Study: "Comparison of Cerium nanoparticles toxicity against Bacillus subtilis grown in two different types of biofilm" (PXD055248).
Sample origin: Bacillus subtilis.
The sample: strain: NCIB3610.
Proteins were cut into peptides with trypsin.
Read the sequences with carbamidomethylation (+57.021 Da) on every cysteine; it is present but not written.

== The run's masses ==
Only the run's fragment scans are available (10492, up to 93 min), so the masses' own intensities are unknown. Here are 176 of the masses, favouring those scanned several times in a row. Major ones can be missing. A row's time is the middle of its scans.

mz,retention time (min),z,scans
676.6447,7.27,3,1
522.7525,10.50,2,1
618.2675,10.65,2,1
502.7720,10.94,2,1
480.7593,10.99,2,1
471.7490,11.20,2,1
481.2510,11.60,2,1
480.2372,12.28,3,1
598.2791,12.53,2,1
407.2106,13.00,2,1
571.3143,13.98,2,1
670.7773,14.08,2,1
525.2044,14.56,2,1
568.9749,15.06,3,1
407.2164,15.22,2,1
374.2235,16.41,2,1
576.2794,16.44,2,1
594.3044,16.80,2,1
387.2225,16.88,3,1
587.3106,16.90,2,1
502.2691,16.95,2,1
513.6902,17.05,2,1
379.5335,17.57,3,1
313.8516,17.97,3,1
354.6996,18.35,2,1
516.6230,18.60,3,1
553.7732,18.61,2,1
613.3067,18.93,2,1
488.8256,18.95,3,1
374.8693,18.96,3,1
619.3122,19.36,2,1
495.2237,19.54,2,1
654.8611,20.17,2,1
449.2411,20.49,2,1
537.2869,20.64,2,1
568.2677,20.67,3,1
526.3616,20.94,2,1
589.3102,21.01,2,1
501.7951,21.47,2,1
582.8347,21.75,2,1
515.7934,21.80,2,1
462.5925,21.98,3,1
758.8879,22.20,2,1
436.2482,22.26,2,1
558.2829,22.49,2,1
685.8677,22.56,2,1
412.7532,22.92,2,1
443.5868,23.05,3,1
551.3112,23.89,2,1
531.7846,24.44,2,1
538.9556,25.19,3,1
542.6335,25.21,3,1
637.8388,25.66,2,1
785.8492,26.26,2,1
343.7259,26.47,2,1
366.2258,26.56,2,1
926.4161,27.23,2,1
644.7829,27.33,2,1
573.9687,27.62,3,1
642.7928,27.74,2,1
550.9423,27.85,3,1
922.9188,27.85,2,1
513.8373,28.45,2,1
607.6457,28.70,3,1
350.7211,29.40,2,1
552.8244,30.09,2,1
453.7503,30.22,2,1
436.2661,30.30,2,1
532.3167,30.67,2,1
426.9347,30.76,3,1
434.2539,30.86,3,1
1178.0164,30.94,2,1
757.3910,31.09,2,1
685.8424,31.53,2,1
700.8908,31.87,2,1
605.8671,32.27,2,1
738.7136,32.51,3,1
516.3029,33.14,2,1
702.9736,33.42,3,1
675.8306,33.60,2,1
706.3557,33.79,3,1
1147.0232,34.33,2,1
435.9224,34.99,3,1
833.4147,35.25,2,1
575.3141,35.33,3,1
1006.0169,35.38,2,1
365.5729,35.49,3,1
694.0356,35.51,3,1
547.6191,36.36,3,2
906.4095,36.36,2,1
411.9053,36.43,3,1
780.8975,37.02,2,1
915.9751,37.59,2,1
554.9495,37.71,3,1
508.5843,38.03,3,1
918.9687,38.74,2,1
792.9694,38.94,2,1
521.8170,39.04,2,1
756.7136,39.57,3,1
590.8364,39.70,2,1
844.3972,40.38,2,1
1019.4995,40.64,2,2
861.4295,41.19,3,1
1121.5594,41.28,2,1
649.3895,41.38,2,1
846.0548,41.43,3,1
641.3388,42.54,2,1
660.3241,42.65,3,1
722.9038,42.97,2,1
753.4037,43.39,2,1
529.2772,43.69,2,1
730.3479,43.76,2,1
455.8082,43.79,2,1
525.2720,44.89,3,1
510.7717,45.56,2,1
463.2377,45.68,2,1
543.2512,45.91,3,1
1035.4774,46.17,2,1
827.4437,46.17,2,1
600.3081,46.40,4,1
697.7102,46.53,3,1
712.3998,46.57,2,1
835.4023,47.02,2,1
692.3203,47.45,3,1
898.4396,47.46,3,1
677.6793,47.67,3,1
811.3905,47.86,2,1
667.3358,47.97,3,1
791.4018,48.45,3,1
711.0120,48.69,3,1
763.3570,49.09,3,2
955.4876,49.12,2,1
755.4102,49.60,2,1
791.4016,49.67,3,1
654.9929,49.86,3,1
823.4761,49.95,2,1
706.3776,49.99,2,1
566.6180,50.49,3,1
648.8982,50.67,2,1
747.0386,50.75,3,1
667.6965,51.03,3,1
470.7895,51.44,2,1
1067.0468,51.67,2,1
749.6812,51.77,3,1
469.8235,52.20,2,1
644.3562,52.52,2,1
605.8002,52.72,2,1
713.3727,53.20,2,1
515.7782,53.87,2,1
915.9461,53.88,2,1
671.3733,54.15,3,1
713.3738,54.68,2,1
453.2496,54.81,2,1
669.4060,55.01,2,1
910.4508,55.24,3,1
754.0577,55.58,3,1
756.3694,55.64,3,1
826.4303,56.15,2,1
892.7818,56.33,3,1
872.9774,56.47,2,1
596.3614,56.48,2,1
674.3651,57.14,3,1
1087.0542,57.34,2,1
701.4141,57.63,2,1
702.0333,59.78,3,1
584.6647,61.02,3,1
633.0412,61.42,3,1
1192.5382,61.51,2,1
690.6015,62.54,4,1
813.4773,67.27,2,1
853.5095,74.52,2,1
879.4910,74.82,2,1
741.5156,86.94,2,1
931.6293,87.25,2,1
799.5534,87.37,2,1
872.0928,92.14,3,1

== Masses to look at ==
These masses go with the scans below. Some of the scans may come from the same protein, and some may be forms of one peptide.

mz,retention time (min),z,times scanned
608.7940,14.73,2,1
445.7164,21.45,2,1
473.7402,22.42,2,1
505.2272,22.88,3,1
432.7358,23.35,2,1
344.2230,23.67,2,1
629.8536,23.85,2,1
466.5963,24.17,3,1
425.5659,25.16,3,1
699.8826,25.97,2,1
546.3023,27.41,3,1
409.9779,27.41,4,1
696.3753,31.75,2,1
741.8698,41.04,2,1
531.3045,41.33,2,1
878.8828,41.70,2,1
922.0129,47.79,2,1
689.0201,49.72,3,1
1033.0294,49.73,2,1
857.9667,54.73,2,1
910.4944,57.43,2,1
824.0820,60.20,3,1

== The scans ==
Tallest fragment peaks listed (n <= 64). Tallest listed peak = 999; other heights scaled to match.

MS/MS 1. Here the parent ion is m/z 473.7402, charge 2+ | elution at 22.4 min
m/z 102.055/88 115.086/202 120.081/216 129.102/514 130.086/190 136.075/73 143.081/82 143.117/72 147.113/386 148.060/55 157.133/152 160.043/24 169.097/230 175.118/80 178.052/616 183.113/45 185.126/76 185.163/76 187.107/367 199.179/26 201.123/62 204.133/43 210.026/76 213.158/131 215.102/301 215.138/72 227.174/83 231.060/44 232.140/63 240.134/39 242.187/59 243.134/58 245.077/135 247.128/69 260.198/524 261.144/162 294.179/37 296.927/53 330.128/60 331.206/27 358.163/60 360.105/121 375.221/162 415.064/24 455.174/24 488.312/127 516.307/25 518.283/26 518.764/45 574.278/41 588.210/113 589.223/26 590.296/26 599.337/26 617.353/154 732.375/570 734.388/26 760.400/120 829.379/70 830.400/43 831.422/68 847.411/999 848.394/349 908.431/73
Candidates: {"VDDELDLK": "99%"}
Labelled peaks: 147.11 (y1), 260.20 (y2), 375.22 (y3), 488.31 (y4), 617.35 (y5), 732.38 (y6), 847.41 (y7), 215.10 (b2), 330.13 (b3), 129.10 (y1-18), 130.09 (y1-17), 242.19 (y2-18), 599.34 (y5-18), 829.38 (y7-18), 187.11 (a2), 215.14 (int(EL-28)), 231.06 (int(DD)), 243.13 (int(EL)), 245.08 (int(DE)), 358.16 (int(DEL)), 360.11 (int(DDE)), 102.06 (imm E)

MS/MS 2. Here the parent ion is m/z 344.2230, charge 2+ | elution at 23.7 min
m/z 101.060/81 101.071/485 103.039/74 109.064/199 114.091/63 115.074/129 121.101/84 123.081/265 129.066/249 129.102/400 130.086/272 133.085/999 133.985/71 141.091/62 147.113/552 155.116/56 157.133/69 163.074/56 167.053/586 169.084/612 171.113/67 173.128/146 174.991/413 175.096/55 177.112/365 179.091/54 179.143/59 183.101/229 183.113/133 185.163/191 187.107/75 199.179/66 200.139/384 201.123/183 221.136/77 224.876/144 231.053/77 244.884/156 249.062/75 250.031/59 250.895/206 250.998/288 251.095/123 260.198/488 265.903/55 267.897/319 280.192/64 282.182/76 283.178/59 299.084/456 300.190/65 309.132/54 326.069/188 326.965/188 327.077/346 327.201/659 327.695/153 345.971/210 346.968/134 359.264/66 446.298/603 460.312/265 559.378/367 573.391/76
Candidates: {"GALSVLK": "85%"}
Labelled peaks: 147.11 (y1), 260.20 (y2), 359.26 (y3), 446.30 (y4), 559.38 (y5), 280.19 (y5(2+)), 129.07 (b2), 129.10 (y1-18), 130.09 (y1-17), 101.07 (a2), 282.18 (int(LSV-18)), 300.19 (int(LSV))

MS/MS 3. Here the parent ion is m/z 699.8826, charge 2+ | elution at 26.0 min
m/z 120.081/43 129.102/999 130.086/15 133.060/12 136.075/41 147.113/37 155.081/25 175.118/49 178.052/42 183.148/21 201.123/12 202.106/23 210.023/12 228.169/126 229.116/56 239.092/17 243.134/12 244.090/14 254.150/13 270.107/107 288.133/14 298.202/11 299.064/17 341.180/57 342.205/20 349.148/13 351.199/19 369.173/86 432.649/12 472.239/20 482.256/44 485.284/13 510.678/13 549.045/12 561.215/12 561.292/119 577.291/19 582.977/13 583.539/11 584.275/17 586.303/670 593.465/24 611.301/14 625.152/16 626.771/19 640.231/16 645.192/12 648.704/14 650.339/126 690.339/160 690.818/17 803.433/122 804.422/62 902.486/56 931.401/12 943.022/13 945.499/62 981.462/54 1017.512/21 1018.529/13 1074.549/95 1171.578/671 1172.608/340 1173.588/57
Candidates: {"VKPGDVLEGTVQ[Deamidated]R": "95%"}
Labelled peaks: 175.12 (y1), 561.29 (y5), 690.34 (y6), 803.43 (y7), 902.49 (y8), 1017.51 (y9), 1074.55 (y10), 1171.58 (y11), 586.30 (y11(2+)), 650.34 (y12(2+)), 228.17 (b2), 577.29 (y11-18(2+)), 155.08 (int(PG)), 201.12 (int(TV)), 229.12 (int(VQ[Deamidated])), 243.13 (int(LE)), 270.11 (int(PGD)), 369.17 (int(PGDV)), 482.26 (int(PGDVL)), 611.30 (int(PGDVLE))

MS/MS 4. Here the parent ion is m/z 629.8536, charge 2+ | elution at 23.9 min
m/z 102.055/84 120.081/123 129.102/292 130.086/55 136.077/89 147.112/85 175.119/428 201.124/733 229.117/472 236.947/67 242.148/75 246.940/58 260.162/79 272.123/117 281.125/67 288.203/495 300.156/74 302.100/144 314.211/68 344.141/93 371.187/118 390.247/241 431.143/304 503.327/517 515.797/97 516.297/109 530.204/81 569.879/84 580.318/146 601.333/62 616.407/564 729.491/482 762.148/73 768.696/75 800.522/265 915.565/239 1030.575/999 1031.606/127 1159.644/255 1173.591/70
Candidates: {"VEDDALILSKR": "99%"}
Labelled peaks: 175.12 (y1), 390.25 (y3), 503.33 (y4), 616.41 (y5), 729.49 (y6), 800.52 (y7), 915.57 (y8), 1030.58 (y9), 515.80 (y9(2+)), 1159.64 (y10), 580.32 (y10(2+)), 229.12 (b2), 344.14 (b3), 530.20 (b5), 201.12 (a2), 300.16 (int(DAL)), 302.10 (int(DDA)), 102.06 (imm E), 516.30 (y9(2+) M+1)

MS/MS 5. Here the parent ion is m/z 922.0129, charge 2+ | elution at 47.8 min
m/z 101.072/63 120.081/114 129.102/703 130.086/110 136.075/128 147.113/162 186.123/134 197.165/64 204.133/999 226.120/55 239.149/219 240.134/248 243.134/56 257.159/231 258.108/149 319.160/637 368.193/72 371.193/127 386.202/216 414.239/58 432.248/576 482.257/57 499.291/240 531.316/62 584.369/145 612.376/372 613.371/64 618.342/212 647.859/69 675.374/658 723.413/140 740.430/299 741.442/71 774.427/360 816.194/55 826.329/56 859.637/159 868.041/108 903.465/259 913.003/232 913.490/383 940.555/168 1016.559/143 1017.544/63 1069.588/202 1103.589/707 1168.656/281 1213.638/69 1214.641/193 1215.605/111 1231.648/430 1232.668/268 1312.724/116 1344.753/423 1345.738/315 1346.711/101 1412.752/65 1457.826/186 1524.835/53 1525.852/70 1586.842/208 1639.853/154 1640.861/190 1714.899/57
Candidates: {"KQELLQSLEVGSVLDGK": "99%"}
Labelled peaks: 147.11 (y1), 204.13 (y2), 319.16 (y3), 432.25 (y4), 531.32 (y5), 618.34 (y6), 675.37 (y7), 774.43 (y8), 903.47 (y9), 1016.56 (y10), 1103.59 (y11), 1231.65 (y12), 1344.75 (y13), 1457.83 (y14), 1586.84 (y15), 1714.90 (y16), 257.16 (b2), 386.20 (b3), 499.29 (b4), 612.38 (b5), 740.43 (b6), 940.56 (b8), 1069.59 (b9), 1168.66 (b10), 1312.72 (b12), 1524.84 (b14), 129.10 (y1-18), 130.09 (y1-17), 186.12 (y2-18), 414.24 (y4-18), 1213.64 (y12-18), 1214.64 (y12-17), 239.15 (b2-18), 240.13 (b2-17), 368.19 (b3-18), 482.26 (b4-17), 723.41 (b6-17), 647.86 (b12-18(2+)), 913.00 (precursor-18(2+)), 913.49 (precursor-17(2+)), 243.13 (int(EL)), 258.11 (int(QE)), 371.19 (int(QEL)), 101.07 (imm Q)

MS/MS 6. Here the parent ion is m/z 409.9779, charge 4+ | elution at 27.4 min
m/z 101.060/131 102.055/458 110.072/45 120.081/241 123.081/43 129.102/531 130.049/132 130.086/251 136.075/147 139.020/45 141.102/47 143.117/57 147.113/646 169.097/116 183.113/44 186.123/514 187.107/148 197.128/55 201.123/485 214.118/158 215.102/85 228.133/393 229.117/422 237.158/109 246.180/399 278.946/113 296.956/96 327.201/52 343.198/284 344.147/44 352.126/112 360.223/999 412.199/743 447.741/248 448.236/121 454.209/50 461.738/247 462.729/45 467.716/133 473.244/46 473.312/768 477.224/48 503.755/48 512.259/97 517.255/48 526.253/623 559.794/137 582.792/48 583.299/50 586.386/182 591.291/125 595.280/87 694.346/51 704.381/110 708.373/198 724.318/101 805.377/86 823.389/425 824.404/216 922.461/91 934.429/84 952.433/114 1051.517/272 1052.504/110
Candidates: {"VEDKHVDVEIINVK": "50%", "VEDKHVDVEILNVK": "50%"}
Labelled peaks under the best match: 147.11 (y1), 246.18 (y2), 360.22 (y3), 473.31 (y4), 237.16 (y4(2+)), 586.39 (y5), 229.12 (b2), 344.15 (b3), 708.37 (b6), 823.39 (b7), 412.20 (b7(2+)), 922.46 (b8), 461.74 (b8(2+)), 1051.52 (b9), 526.25 (b9(2+)), 582.79 (b10(2+)), 129.10 (y1-18), 130.09 (y1-17), 343.20 (y3-17), 591.29 (b5-18), 805.38 (b7-18), 517.26 (b9-18(2+)), 201.12 (a2), 186.12 (int(NV-28)), 187.11 (int(VD-28)), 214.12 (int(NV)), 215.10 (int(VD)), 228.13 (int(IN)), 327.20 (int(INV)), 102.06 (imm E), 110.07 (imm H)

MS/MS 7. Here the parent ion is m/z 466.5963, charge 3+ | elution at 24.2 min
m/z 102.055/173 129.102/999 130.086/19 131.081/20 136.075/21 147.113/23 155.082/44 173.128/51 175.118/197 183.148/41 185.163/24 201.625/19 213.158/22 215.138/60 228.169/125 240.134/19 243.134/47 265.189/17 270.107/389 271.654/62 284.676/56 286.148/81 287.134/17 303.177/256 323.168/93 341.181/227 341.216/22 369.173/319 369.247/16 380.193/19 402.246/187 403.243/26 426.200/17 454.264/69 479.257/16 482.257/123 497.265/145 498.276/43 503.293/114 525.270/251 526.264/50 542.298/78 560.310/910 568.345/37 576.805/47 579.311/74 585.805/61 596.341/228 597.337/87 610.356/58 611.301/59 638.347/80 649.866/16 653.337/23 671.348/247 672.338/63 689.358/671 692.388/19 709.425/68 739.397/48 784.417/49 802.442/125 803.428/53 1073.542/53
Relative to scan 3, the neutral mass is about 0.98 Da lighter. Shared peaks include that scan's b2 and y1. Moved by the same mass, divided by the ion's charge: scan 3's y5 to 560.31, y6 to 689.36, y7 to 802.44, y10 to 1073.54, y11(2+) to 585.81.
Candidates: {"VKPGDVLEGTVQR": "99%"}
Labelled peaks: 175.12 (y1), 303.18 (y2), 402.25 (y3), 201.63 (y3(2+)), 503.29 (y4), 560.31 (y5), 689.36 (y6), 802.44 (y7), 1073.54 (y10), 585.81 (y11(2+)), 649.87 (y12(2+)), 228.17 (b2), 497.27 (b5), 596.34 (b6), 709.43 (b7), 286.15 (y2-17), 542.30 (y5-18), 271.65 (y5-18(2+)), 671.35 (y6-18), 672.34 (y6-17), 784.42 (y7-18), 576.81 (y11-18(2+)), 479.26 (b5-18), 240.13 (b5-18(2+)), 579.31 (b6-17), 692.39 (b7-17), 568.35 (a6), 155.08 (int(PG)), 185.16 (int(VL-28)), 213.16 (int(VL)), 215.14 (int(LE-28)), 243.13 (int(LE)), 270.11 (int(PGD)), 482.26 (int(PGDVL)), 611.30 (int(PGDVLE)), 102.06 (imm E)

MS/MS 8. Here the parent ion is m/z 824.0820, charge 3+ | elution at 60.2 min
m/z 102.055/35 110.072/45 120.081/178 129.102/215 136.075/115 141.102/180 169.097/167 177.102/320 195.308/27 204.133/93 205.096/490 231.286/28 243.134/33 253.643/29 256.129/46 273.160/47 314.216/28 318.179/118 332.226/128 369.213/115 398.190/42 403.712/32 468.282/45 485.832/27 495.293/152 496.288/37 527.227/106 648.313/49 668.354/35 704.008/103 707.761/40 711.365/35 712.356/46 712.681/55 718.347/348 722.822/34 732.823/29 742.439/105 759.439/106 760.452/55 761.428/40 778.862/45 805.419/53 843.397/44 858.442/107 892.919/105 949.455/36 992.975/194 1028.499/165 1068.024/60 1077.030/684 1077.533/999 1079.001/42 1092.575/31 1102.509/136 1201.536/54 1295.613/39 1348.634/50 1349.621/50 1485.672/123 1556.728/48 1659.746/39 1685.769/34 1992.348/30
Candidates: {"GFIPASLVEAHFVEDFTDYKGK": "99%"}
Labelled peaks: 204.13 (y2), 332.23 (y3), 495.29 (y4), 711.37 (y6), 858.44 (y7), 1102.51 (y9), 1348.63 (y11), 1485.67 (y12), 1556.73 (y13), 778.86 (y13(2+)), 1685.77 (y14), 843.40 (y14(2+)), 892.92 (y15(2+)), 949.46 (y16(2+)), 992.98 (y17(2+)), 1028.50 (y18(2+)), 1077.03 (y19(2+)), 718.35 (y19(3+)), 205.10 (b2), 318.18 (b3), 129.10 (y1-18), 314.22 (y3-18), 1068.02 (y19-18(2+)), 177.10 (a2), 141.10 (int(PA-28)), 169.10 (int(PA)), 256.13 (int(PAS)), 369.21 (int(IPAS)), 468.28 (int(PASLV)), 102.06 (imm E), 110.07 (imm H), 120.08 (imm F), 136.08 (imm Y), 1077.53 (y19(2+) M+1)

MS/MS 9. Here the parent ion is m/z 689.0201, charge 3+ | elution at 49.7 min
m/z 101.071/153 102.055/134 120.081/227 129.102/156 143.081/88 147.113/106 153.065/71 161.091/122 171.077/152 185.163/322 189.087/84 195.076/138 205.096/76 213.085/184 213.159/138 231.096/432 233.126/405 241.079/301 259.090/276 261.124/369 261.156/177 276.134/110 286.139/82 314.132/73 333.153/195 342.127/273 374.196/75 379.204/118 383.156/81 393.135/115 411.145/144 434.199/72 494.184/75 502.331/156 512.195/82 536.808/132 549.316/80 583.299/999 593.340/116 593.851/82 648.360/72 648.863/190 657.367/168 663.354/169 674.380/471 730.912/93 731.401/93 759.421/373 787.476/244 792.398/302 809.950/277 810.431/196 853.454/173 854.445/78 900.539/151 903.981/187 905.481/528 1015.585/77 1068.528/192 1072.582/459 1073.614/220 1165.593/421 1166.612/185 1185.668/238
Candidates: {"EETSTGFQLGDLIGDKLNK": "99%"}
Labelled peaks: 147.11 (y1), 261.16 (y2), 502.33 (y4), 674.38 (y6), 787.48 (y7), 900.54 (y8), 1015.59 (y9), 1072.58 (y10), 536.81 (y10(2+)), 1185.67 (y11), 593.34 (y11(2+)), 657.37 (y12(2+)), 730.91 (y13(2+)), 759.42 (y14(2+)), 809.95 (y15(2+)), 853.45 (y16(2+)), 903.98 (y17(2+)), 259.09 (b2), 129.10 (y1-18), 648.36 (y12-18(2+)), 648.86 (y12-17(2+)), 241.08 (b2-18), 342.13 (b3-18), 102.06 (a1), 231.10 (a2), 161.09 (int(TS-28)), 171.08 (int(TS-18)), 189.09 (int(TS)), 205.10 (int(GF)), 276.13 (int(FQ)), 286.14 (int(LGD)), 333.15 (int(GFQ)), 434.20 (int(TGFQ)), 101.07 (imm Q), 120.08 (imm F)
Likely co-fragmented peptide: VLPYLENGIGFR, charge 2, m/z 689.38; its peaks: 213.16 (b2), 379.20 (y3), 549.32 (y5), 663.35 (y6), 792.40 (y7), 905.48 (y8), 1165.59 (y10)

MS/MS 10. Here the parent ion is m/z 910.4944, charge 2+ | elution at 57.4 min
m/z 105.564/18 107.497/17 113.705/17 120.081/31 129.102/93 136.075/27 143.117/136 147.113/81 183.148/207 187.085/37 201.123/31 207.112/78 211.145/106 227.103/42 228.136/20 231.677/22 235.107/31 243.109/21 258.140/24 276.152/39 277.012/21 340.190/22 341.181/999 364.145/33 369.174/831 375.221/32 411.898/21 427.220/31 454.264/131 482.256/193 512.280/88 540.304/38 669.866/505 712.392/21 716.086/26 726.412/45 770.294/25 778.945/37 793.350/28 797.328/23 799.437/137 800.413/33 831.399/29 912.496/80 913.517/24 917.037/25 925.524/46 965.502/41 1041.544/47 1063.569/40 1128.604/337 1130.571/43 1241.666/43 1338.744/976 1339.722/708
Candidates: {"[Gln->pyro-Glu]-QSGIIPISELSSLHVEK": "99%"}
Labelled peaks: 147.11 (y1), 276.15 (y2), 375.22 (y3), 512.28 (y4), 712.39 (y6), 799.44 (y7), 912.50 (y8), 1041.54 (y9), 1128.60 (y10), 1241.67 (y11), 1338.74 (y12), 669.87 (y12(2+)), 726.41 (y13(2+)), 369.17 (b4), 482.26 (b5), 129.10 (y1-18), 258.14 (y2-18), 341.18 (a4), 454.26 (a5), 183.15 (int(IP-28)), 201.12 (int(IS)), 211.15 (int(IP)), 540.30 (int(PISEL))

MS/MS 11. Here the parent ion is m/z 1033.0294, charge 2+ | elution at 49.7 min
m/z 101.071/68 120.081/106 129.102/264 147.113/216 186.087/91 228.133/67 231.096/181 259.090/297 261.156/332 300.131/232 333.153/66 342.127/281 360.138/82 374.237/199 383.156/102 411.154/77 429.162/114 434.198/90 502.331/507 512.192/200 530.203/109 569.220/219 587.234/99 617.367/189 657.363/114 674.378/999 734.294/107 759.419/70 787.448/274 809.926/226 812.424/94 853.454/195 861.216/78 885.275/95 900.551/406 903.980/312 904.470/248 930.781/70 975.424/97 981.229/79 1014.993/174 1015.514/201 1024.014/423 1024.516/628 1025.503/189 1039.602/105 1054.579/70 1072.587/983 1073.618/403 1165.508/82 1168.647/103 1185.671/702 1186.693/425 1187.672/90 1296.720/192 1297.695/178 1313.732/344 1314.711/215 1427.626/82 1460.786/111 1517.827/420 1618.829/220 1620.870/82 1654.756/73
Same neutral mass as scan 9, in a different charge state and at about the same time. Shared peaks include scan 9's y6, y8, y10, y11, y12(2+), y14(2+), y16(2+) and y17(2+).
Candidates: {"EETSTGFQLGDLIGDKLNK": "99%"}
Labelled peaks: 147.11 (y1), 261.16 (y2), 374.24 (y3), 502.33 (y4), 617.37 (y5), 674.38 (y6), 787.45 (y7), 900.55 (y8), 1072.59 (y10), 1185.67 (y11), 1313.73 (y12), 657.36 (y12(2+)), 1460.79 (y13), 1517.83 (y14), 759.42 (y14(2+)), 809.93 (y15(2+)), 853.45 (y16(2+)), 903.98 (y17(2+)), 259.09 (b2), 360.14 (b3), 1165.51 (b11), 129.10 (y1-18), 1054.58 (y10-18), 1168.65 (y11-17), 1296.72 (y12-17), 342.13 (b3-18), 429.16 (b4-18), 530.20 (b5-18), 587.23 (b6-18), 734.29 (b7-18), 975.42 (b9-18), 231.10 (a2), 1024.01 (precursor-18(2+)), 1024.52 (precursor-17(2+)), 228.13 (int(LN)), 333.15 (int(GFQ)), 434.20 (int(TGFQ)), 101.07 (imm Q), 120.08 (imm F)

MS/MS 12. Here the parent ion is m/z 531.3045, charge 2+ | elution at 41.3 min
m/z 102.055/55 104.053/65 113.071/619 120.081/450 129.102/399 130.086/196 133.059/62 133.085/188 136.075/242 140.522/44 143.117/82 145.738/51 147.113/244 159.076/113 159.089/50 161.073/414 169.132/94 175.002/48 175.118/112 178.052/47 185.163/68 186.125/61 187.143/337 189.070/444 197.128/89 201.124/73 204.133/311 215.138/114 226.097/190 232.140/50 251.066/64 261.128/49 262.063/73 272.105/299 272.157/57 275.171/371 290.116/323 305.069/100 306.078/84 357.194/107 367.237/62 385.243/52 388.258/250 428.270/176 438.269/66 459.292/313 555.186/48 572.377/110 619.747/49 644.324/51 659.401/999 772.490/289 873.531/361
Candidates: {"GMTLSIALAGK": "99%"}
Labelled peaks: 147.11 (y1), 204.13 (y2), 275.17 (y3), 388.26 (y4), 459.29 (y5), 572.38 (y6), 659.40 (y7), 772.49 (y8), 873.53 (y9), 189.07 (b2), 290.12 (b3), 129.10 (y1-18), 130.09 (y1-17), 186.13 (y2-18), 428.27 (y9-18(2+)), 272.11 (b3-18), 161.07 (a2), 187.14 (int(TL-28)), 197.13 (int(TL-18)), 201.12 (int(LS)), 215.14 (int(TL)), 385.24 (int(LSIA)), 104.05 (imm M)

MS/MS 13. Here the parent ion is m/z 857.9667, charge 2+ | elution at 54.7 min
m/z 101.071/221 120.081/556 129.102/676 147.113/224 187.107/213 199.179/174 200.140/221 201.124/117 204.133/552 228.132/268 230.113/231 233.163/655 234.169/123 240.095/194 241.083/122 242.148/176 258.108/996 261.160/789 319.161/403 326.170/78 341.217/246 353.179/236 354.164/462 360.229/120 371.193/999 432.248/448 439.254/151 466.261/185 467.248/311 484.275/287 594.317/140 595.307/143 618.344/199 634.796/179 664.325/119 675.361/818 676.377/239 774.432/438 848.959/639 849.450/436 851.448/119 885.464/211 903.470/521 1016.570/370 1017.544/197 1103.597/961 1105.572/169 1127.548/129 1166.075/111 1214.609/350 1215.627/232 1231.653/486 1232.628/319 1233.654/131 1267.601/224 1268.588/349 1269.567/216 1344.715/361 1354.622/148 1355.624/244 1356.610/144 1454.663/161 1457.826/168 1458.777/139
Compared with scan 5, this peptide measures about 128.09 Da lighter. The peaks in common include that scan's y6, y7, y8, y9, y10, y11, y12 and y14. Shifted by that mass: that scan's b3 to 258.11 (b2 here), b4 to 371.19 (b3 here), b5 to 484.28 (b4 here).
Candidates: {"QELLQSLEVGSVLDGK": "99%"}
Labelled peaks: 147.11 (y1), 204.13 (y2), 319.16 (y3), 432.25 (y4), 618.34 (y6), 675.36 (y7), 774.43 (y8), 903.47 (y9), 1016.57 (y10), 1103.60 (y11), 1231.65 (y12), 1344.72 (y13), 1457.83 (y14), 258.11 (b2), 371.19 (b3), 484.28 (b4), 129.10 (y1-18), 187.11 (y2-17), 885.46 (y9-18), 1214.61 (y12-17), 240.10 (b2-18), 241.08 (b2-17), 353.18 (b3-18), 354.16 (b3-17), 466.26 (b4-18), 467.25 (b4-17), 594.32 (b5-18), 595.31 (b5-17), 101.07 (a1), 230.11 (a2), 848.96 (precursor-18(2+)), 849.45 (precursor-17(2+)), 201.12 (int(SL)), 242.15 (int(LQ))

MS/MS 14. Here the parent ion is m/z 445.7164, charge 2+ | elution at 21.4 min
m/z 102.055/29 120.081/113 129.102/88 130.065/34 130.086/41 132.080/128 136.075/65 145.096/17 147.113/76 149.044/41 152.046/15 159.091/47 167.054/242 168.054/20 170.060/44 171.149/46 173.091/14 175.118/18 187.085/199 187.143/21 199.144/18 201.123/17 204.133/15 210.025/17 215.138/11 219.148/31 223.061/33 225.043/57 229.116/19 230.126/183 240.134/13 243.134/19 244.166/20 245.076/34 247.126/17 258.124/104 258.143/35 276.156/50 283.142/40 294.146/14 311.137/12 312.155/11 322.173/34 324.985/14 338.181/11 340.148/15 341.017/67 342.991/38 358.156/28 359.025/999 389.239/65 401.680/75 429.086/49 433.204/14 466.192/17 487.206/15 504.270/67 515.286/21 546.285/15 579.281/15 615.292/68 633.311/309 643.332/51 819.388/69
Candidates: {"AWEDLEK": "99%"}
Labelled peaks: 147.11 (y1), 276.16 (y2), 389.24 (y3), 504.27 (y4), 633.31 (y5), 819.39 (y6), 258.12 (b2), 129.10 (y1-18), 130.09 (y1-17), 258.14 (y2-18), 230.13 (a2), 487.21 (int(EDLE)), 102.06 (imm E), 159.09 (imm W)

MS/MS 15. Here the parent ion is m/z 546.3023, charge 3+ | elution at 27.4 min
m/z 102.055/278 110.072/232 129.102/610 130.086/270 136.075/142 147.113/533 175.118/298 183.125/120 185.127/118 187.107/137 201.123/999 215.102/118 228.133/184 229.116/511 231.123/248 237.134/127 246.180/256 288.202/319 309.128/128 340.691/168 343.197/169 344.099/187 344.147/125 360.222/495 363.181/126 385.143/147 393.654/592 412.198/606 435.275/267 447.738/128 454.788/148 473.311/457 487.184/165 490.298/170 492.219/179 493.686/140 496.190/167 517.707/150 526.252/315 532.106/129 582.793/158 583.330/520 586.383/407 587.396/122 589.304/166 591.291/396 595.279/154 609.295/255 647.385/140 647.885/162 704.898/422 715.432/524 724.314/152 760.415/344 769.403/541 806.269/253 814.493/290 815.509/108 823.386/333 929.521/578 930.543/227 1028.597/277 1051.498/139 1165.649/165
Candidates: {"VEDKHVDVEIINVK": "50%", "VEDKHVDVEILNVK": "50%"}
Labelled peaks under the best match: 147.11 (y1), 246.18 (y2), 360.22 (y3), 473.31 (y4), 586.38 (y5), 715.43 (y6), 814.49 (y7), 929.52 (y8), 1028.60 (y9), 1165.65 (y10), 583.33 (y10(2+)), 647.39 (y11(2+)), 704.90 (y12(2+)), 769.40 (y13(2+)), 229.12 (b2), 344.15 (b3), 609.30 (b5), 823.39 (b7), 412.20 (b7(2+)), 1051.50 (b9), 526.25 (b9(2+)), 582.79 (b10(2+)), 129.10 (y1-18), 130.09 (y1-17), 343.20 (y3-17), 760.42 (y13-18(2+)), 591.29 (b5-18), 201.12 (a2), 187.11 (int(VD-28)), 215.10 (int(VD)), 228.13 (int(IN)), 237.13 (int(HV)), 102.06 (imm E), 110.07 (imm H), 647.89 (y11(2+) M+1)

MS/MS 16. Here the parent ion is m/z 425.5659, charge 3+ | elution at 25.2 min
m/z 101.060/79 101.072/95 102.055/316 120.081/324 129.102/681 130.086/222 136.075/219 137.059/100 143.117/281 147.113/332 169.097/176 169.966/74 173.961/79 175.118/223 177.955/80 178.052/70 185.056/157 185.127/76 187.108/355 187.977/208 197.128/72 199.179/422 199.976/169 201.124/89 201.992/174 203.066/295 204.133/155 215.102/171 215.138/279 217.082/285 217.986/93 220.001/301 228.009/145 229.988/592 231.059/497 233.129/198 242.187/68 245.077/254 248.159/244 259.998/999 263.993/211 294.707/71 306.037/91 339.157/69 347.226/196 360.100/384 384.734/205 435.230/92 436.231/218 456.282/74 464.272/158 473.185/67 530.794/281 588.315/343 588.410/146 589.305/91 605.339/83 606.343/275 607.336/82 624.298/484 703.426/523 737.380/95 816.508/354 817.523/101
Relative to scan 1, this peptide measures about 328.21 Da heavier. Shared peaks include scan 1's b2 and y1. Moved by the same mass: scan 1's y2 to 588.41 (y5 here), y3 to 703.43 (y6 here), y4 to 816.51 (y7 here).
Candidates: {"VDDELDLKVTK": "99%"}
Labelled peaks: 147.11 (y1), 248.16 (y2), 347.23 (y3), 588.41 (y5), 294.71 (y5(2+)), 703.43 (y6), 816.51 (y7), 530.79 (y9(2+)), 588.32 (y10(2+)), 215.10 (b2), 129.10 (y1-18), 130.09 (y1-17), 464.27 (y8-18(2+)), 187.11 (a2), 360.10 (int(DDE)), 456.28 (int(DLKV)), 473.19 (int(DDEL)), 102.06 (imm E)

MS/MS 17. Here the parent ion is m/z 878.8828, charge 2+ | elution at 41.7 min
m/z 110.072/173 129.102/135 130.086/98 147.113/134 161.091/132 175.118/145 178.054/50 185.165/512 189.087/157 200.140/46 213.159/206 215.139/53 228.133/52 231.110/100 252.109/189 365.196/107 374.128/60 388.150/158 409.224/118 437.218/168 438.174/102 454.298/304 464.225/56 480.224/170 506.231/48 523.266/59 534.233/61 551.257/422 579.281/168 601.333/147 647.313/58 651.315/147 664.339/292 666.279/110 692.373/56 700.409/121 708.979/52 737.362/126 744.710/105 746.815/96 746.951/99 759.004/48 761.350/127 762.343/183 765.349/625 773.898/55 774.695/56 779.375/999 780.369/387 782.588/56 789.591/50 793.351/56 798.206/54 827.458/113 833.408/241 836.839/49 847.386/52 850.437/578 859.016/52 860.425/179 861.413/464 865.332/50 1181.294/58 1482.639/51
Candidates: no reliable match

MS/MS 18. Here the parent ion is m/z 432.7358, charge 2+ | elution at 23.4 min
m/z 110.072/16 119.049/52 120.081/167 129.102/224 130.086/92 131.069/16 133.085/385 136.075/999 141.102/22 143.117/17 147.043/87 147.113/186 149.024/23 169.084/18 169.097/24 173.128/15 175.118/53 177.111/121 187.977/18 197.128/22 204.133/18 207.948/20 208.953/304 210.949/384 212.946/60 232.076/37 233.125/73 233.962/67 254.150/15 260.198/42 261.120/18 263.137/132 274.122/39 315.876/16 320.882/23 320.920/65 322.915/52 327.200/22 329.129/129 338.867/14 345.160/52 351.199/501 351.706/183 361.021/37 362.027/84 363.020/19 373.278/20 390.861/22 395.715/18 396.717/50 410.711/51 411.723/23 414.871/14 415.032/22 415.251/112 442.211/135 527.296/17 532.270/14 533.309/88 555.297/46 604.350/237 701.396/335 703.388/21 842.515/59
Candidates: {"YPACILK": "99%"}
Labelled peaks: 147.11 (y1), 260.20 (y2), 373.28 (y3), 533.31 (y4), 604.35 (y5), 701.40 (y6), 351.20 (y6(2+)), 261.12 (b2), 129.10 (y1-18), 130.09 (y1-17), 233.13 (a2), 141.10 (int(PA-28)), 169.10 (int(PA)), 232.08 (int(AC)), 274.12 (int(CI)), 345.16 (int(ACI)), 442.21 (int(PACI)), 136.08 (imm Y)

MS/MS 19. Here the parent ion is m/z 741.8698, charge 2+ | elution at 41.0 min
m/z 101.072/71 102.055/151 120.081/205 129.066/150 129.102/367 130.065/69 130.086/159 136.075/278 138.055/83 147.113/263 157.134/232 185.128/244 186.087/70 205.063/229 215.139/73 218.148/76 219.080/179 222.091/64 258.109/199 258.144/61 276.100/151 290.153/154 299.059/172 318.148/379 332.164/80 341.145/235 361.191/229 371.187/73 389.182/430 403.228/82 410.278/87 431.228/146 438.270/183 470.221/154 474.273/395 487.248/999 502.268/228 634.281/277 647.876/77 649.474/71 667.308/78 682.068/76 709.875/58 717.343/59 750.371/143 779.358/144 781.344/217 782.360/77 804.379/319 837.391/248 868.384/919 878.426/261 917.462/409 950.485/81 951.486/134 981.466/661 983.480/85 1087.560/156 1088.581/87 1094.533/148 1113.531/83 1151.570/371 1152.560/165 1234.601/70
Candidates: {"IAM[Oxidation]GLLSFM[Oxidation]PNEK": "99%"}
Labelled peaks: 147.11 (y1), 487.25 (y4), 634.28 (y5), 781.34 (y6), 868.38 (y7), 981.47 (y8), 1151.57 (y10), 185.13 (b2), 332.16 (b3), 389.18 (b4), 502.27 (b5), 129.10 (y1-18), 130.09 (y1-17), 258.14 (y2-18), 470.22 (y4-17), 804.38 (y7-64), 917.46 (y8-64), 1234.60 (y11-64), 438.27 (b5-64), 157.13 (a2), 361.19 (a4), 474.27 (a5), 205.06 (int(M[Oxidation]G)), 219.08 (int(AM[Oxidation])), 276.10 (int(AM[Oxidation]G)), 318.15 (int(M[Oxidation]GL)), 341.15 (int(PNE)), 431.23 (int(M[Oxidation]GLL)), 102.06 (imm E), 120.08 (imm F)

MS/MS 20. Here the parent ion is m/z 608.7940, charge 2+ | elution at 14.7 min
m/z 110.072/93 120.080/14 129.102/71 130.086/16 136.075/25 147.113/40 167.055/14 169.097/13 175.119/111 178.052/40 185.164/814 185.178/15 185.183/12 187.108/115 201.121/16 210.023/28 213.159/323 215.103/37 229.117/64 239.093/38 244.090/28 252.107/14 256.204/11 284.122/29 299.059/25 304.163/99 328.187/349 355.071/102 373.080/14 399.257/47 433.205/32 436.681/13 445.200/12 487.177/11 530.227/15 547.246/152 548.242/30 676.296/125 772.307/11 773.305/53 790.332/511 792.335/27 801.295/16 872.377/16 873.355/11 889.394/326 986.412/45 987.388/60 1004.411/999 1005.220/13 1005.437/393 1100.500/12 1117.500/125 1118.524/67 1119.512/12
Candidates: {"VLDVNENEER": "99%"}
Labelled peaks: 175.12 (y1), 304.16 (y2), 433.21 (y3), 547.25 (y4), 676.30 (y5), 790.33 (y6), 889.39 (y7), 445.20 (y7(2+)), 1004.41 (y8), 1117.50 (y9), 213.16 (b2), 328.19 (b3), 530.23 (y4-17), 772.31 (y6-18), 773.31 (y6-17), 872.38 (y7-17), 986.41 (y8-18), 987.39 (y8-17), 1100.50 (y9-17), 185.16 (a2), 187.11 (int(DV-28)), 201.12 (int(LD-28)), 215.10 (int(DV)), 229.12 (int(LD)), 244.09 (int(NE)), 487.18 (int(NENE))

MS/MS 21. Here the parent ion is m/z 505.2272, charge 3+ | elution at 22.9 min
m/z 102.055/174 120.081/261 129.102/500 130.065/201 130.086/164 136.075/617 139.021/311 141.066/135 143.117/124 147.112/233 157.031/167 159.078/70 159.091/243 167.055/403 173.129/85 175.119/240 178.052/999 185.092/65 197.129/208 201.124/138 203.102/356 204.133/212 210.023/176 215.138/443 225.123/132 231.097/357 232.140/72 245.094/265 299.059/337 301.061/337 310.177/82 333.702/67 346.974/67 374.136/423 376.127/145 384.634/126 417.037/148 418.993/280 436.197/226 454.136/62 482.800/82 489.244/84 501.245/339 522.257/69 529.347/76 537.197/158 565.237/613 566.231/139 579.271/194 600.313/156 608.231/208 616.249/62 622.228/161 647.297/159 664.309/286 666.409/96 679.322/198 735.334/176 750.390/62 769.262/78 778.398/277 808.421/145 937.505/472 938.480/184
Candidates: {"ELPM[Oxidation]EYAVEM[Oxidation]NR": "90%"}
Labelled peaks: 175.12 (y1), 436.20 (y3), 565.24 (y4), 664.31 (y5), 735.33 (y6), 600.31 (y5-64), 225.12 (b2-18), 102.06 (a1), 215.14 (a2), 374.14 (int(PM[Oxidation]E)), 537.20 (int(PM[Oxidation]EY)), 136.08 (imm Y)

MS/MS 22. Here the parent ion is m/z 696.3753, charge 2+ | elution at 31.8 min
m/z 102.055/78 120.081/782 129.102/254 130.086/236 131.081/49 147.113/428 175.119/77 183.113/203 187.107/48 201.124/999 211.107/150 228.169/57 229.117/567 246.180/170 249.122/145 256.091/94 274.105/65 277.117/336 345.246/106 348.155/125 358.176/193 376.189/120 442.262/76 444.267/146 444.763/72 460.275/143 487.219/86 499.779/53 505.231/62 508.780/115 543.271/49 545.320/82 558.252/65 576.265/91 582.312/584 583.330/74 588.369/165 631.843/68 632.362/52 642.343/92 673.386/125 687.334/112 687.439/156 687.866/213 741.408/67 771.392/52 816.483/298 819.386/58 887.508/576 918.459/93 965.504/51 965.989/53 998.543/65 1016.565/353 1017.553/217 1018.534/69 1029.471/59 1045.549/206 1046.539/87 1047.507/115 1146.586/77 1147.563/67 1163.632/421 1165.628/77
Candidates: {"EVFEAEVKDVVK": "99%"}
Labelled peaks: 147.11 (y1), 246.18 (y2), 345.25 (y3), 460.28 (y4), 588.37 (y5), 687.44 (y6), 816.48 (y7), 887.51 (y8), 444.27 (y8(2+)), 1016.57 (y9), 508.78 (y9(2+)), 1163.63 (y10), 582.31 (y10(2+)), 631.84 (y11(2+)), 229.12 (b2), 376.19 (b3), 505.23 (b4), 576.27 (b5), 1047.51 (b9), 1146.59 (b10), 129.10 (y1-18), 130.09 (y1-17), 228.17 (y2-18), 442.26 (y4-18), 998.54 (y9-18), 499.78 (y9-18(2+)), 211.11 (b2-18), 358.18 (b3-18), 487.22 (b4-18), 558.25 (b5-18), 1029.47 (b9-18), 102.06 (a1), 201.12 (a2), 687.87 (precursor-17(2+)), 249.12 (int(FE-28)), 277.12 (int(FE)), 348.16 (int(FEA)), 120.08 (imm F)

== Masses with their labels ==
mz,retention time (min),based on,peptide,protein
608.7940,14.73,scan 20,VLDVNENEER,ypfD
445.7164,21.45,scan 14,AWEDLEK,ypfD
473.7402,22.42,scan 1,VDDELDLK,ypfD
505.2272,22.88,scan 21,ELPM[Oxidation]EYAVEM[Oxidation]NR,sufB
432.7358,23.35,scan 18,YPACILK,sufB
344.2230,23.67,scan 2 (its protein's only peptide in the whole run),GALSVLK,cysH (rests on one peptide)
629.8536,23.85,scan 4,VEDDALILSKR,ypfD
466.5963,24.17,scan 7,VKPGDVLEGTVQR,ypfD
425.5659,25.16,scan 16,VDDELDLKVTK,ypfD
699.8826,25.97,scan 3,VKPGDVLEGTVQ[Deamidated]R,ypfD
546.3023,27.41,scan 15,VEDKHVDVEIINVK (I or L uncertain),ypfD
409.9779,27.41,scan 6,VEDKHVDVEIINVK (I or L uncertain),ypfD
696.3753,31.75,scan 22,EVFEAEVKDVVK,ypfD
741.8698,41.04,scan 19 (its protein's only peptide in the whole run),IAM[Oxidation]GLLSFM[Oxidation]PNEK,ribT (rests on one peptide)
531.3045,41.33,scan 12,GMTLSIALAGK,sufB
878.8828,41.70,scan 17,unlabelled,-
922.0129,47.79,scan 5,KQELLQSLEVGSVLDGK,ypfD
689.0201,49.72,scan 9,EETSTGFQLGDLIGDKLNK,ypfD
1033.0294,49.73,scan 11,EETSTGFQLGDLIGDKLNK,ypfD
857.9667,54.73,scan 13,QELLQSLEVGSVLDGK,ypfD
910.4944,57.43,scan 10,[Gln->pyro-Glu]-QSGIIPISELSSLHVEK,ypfD
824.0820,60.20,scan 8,GFIPASLVEAHFVEDFTDYKGK,ypfD

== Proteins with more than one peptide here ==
- Scans 1, 3, 4, 5, 6, 7, 8, 9, 10, 11, 13, 14, 15, 16, 20 and 22: 13 peptides of Small ribosomal subunit protein bS1 homolog (ypfD, P38494). These scans cover residues 26-56, 63-84, 91-97, 103-114, 125-146, 178-194, 270-282, 327-336 and 362-380 of its 382 residues.
- Scans 12, 18 and 21: 3 peptides of Iron-sulfur cluster assembly protein SufB (sufB, O32162). These scans cover residues 299-305, 311-321 and 443-454 of its 465 residues.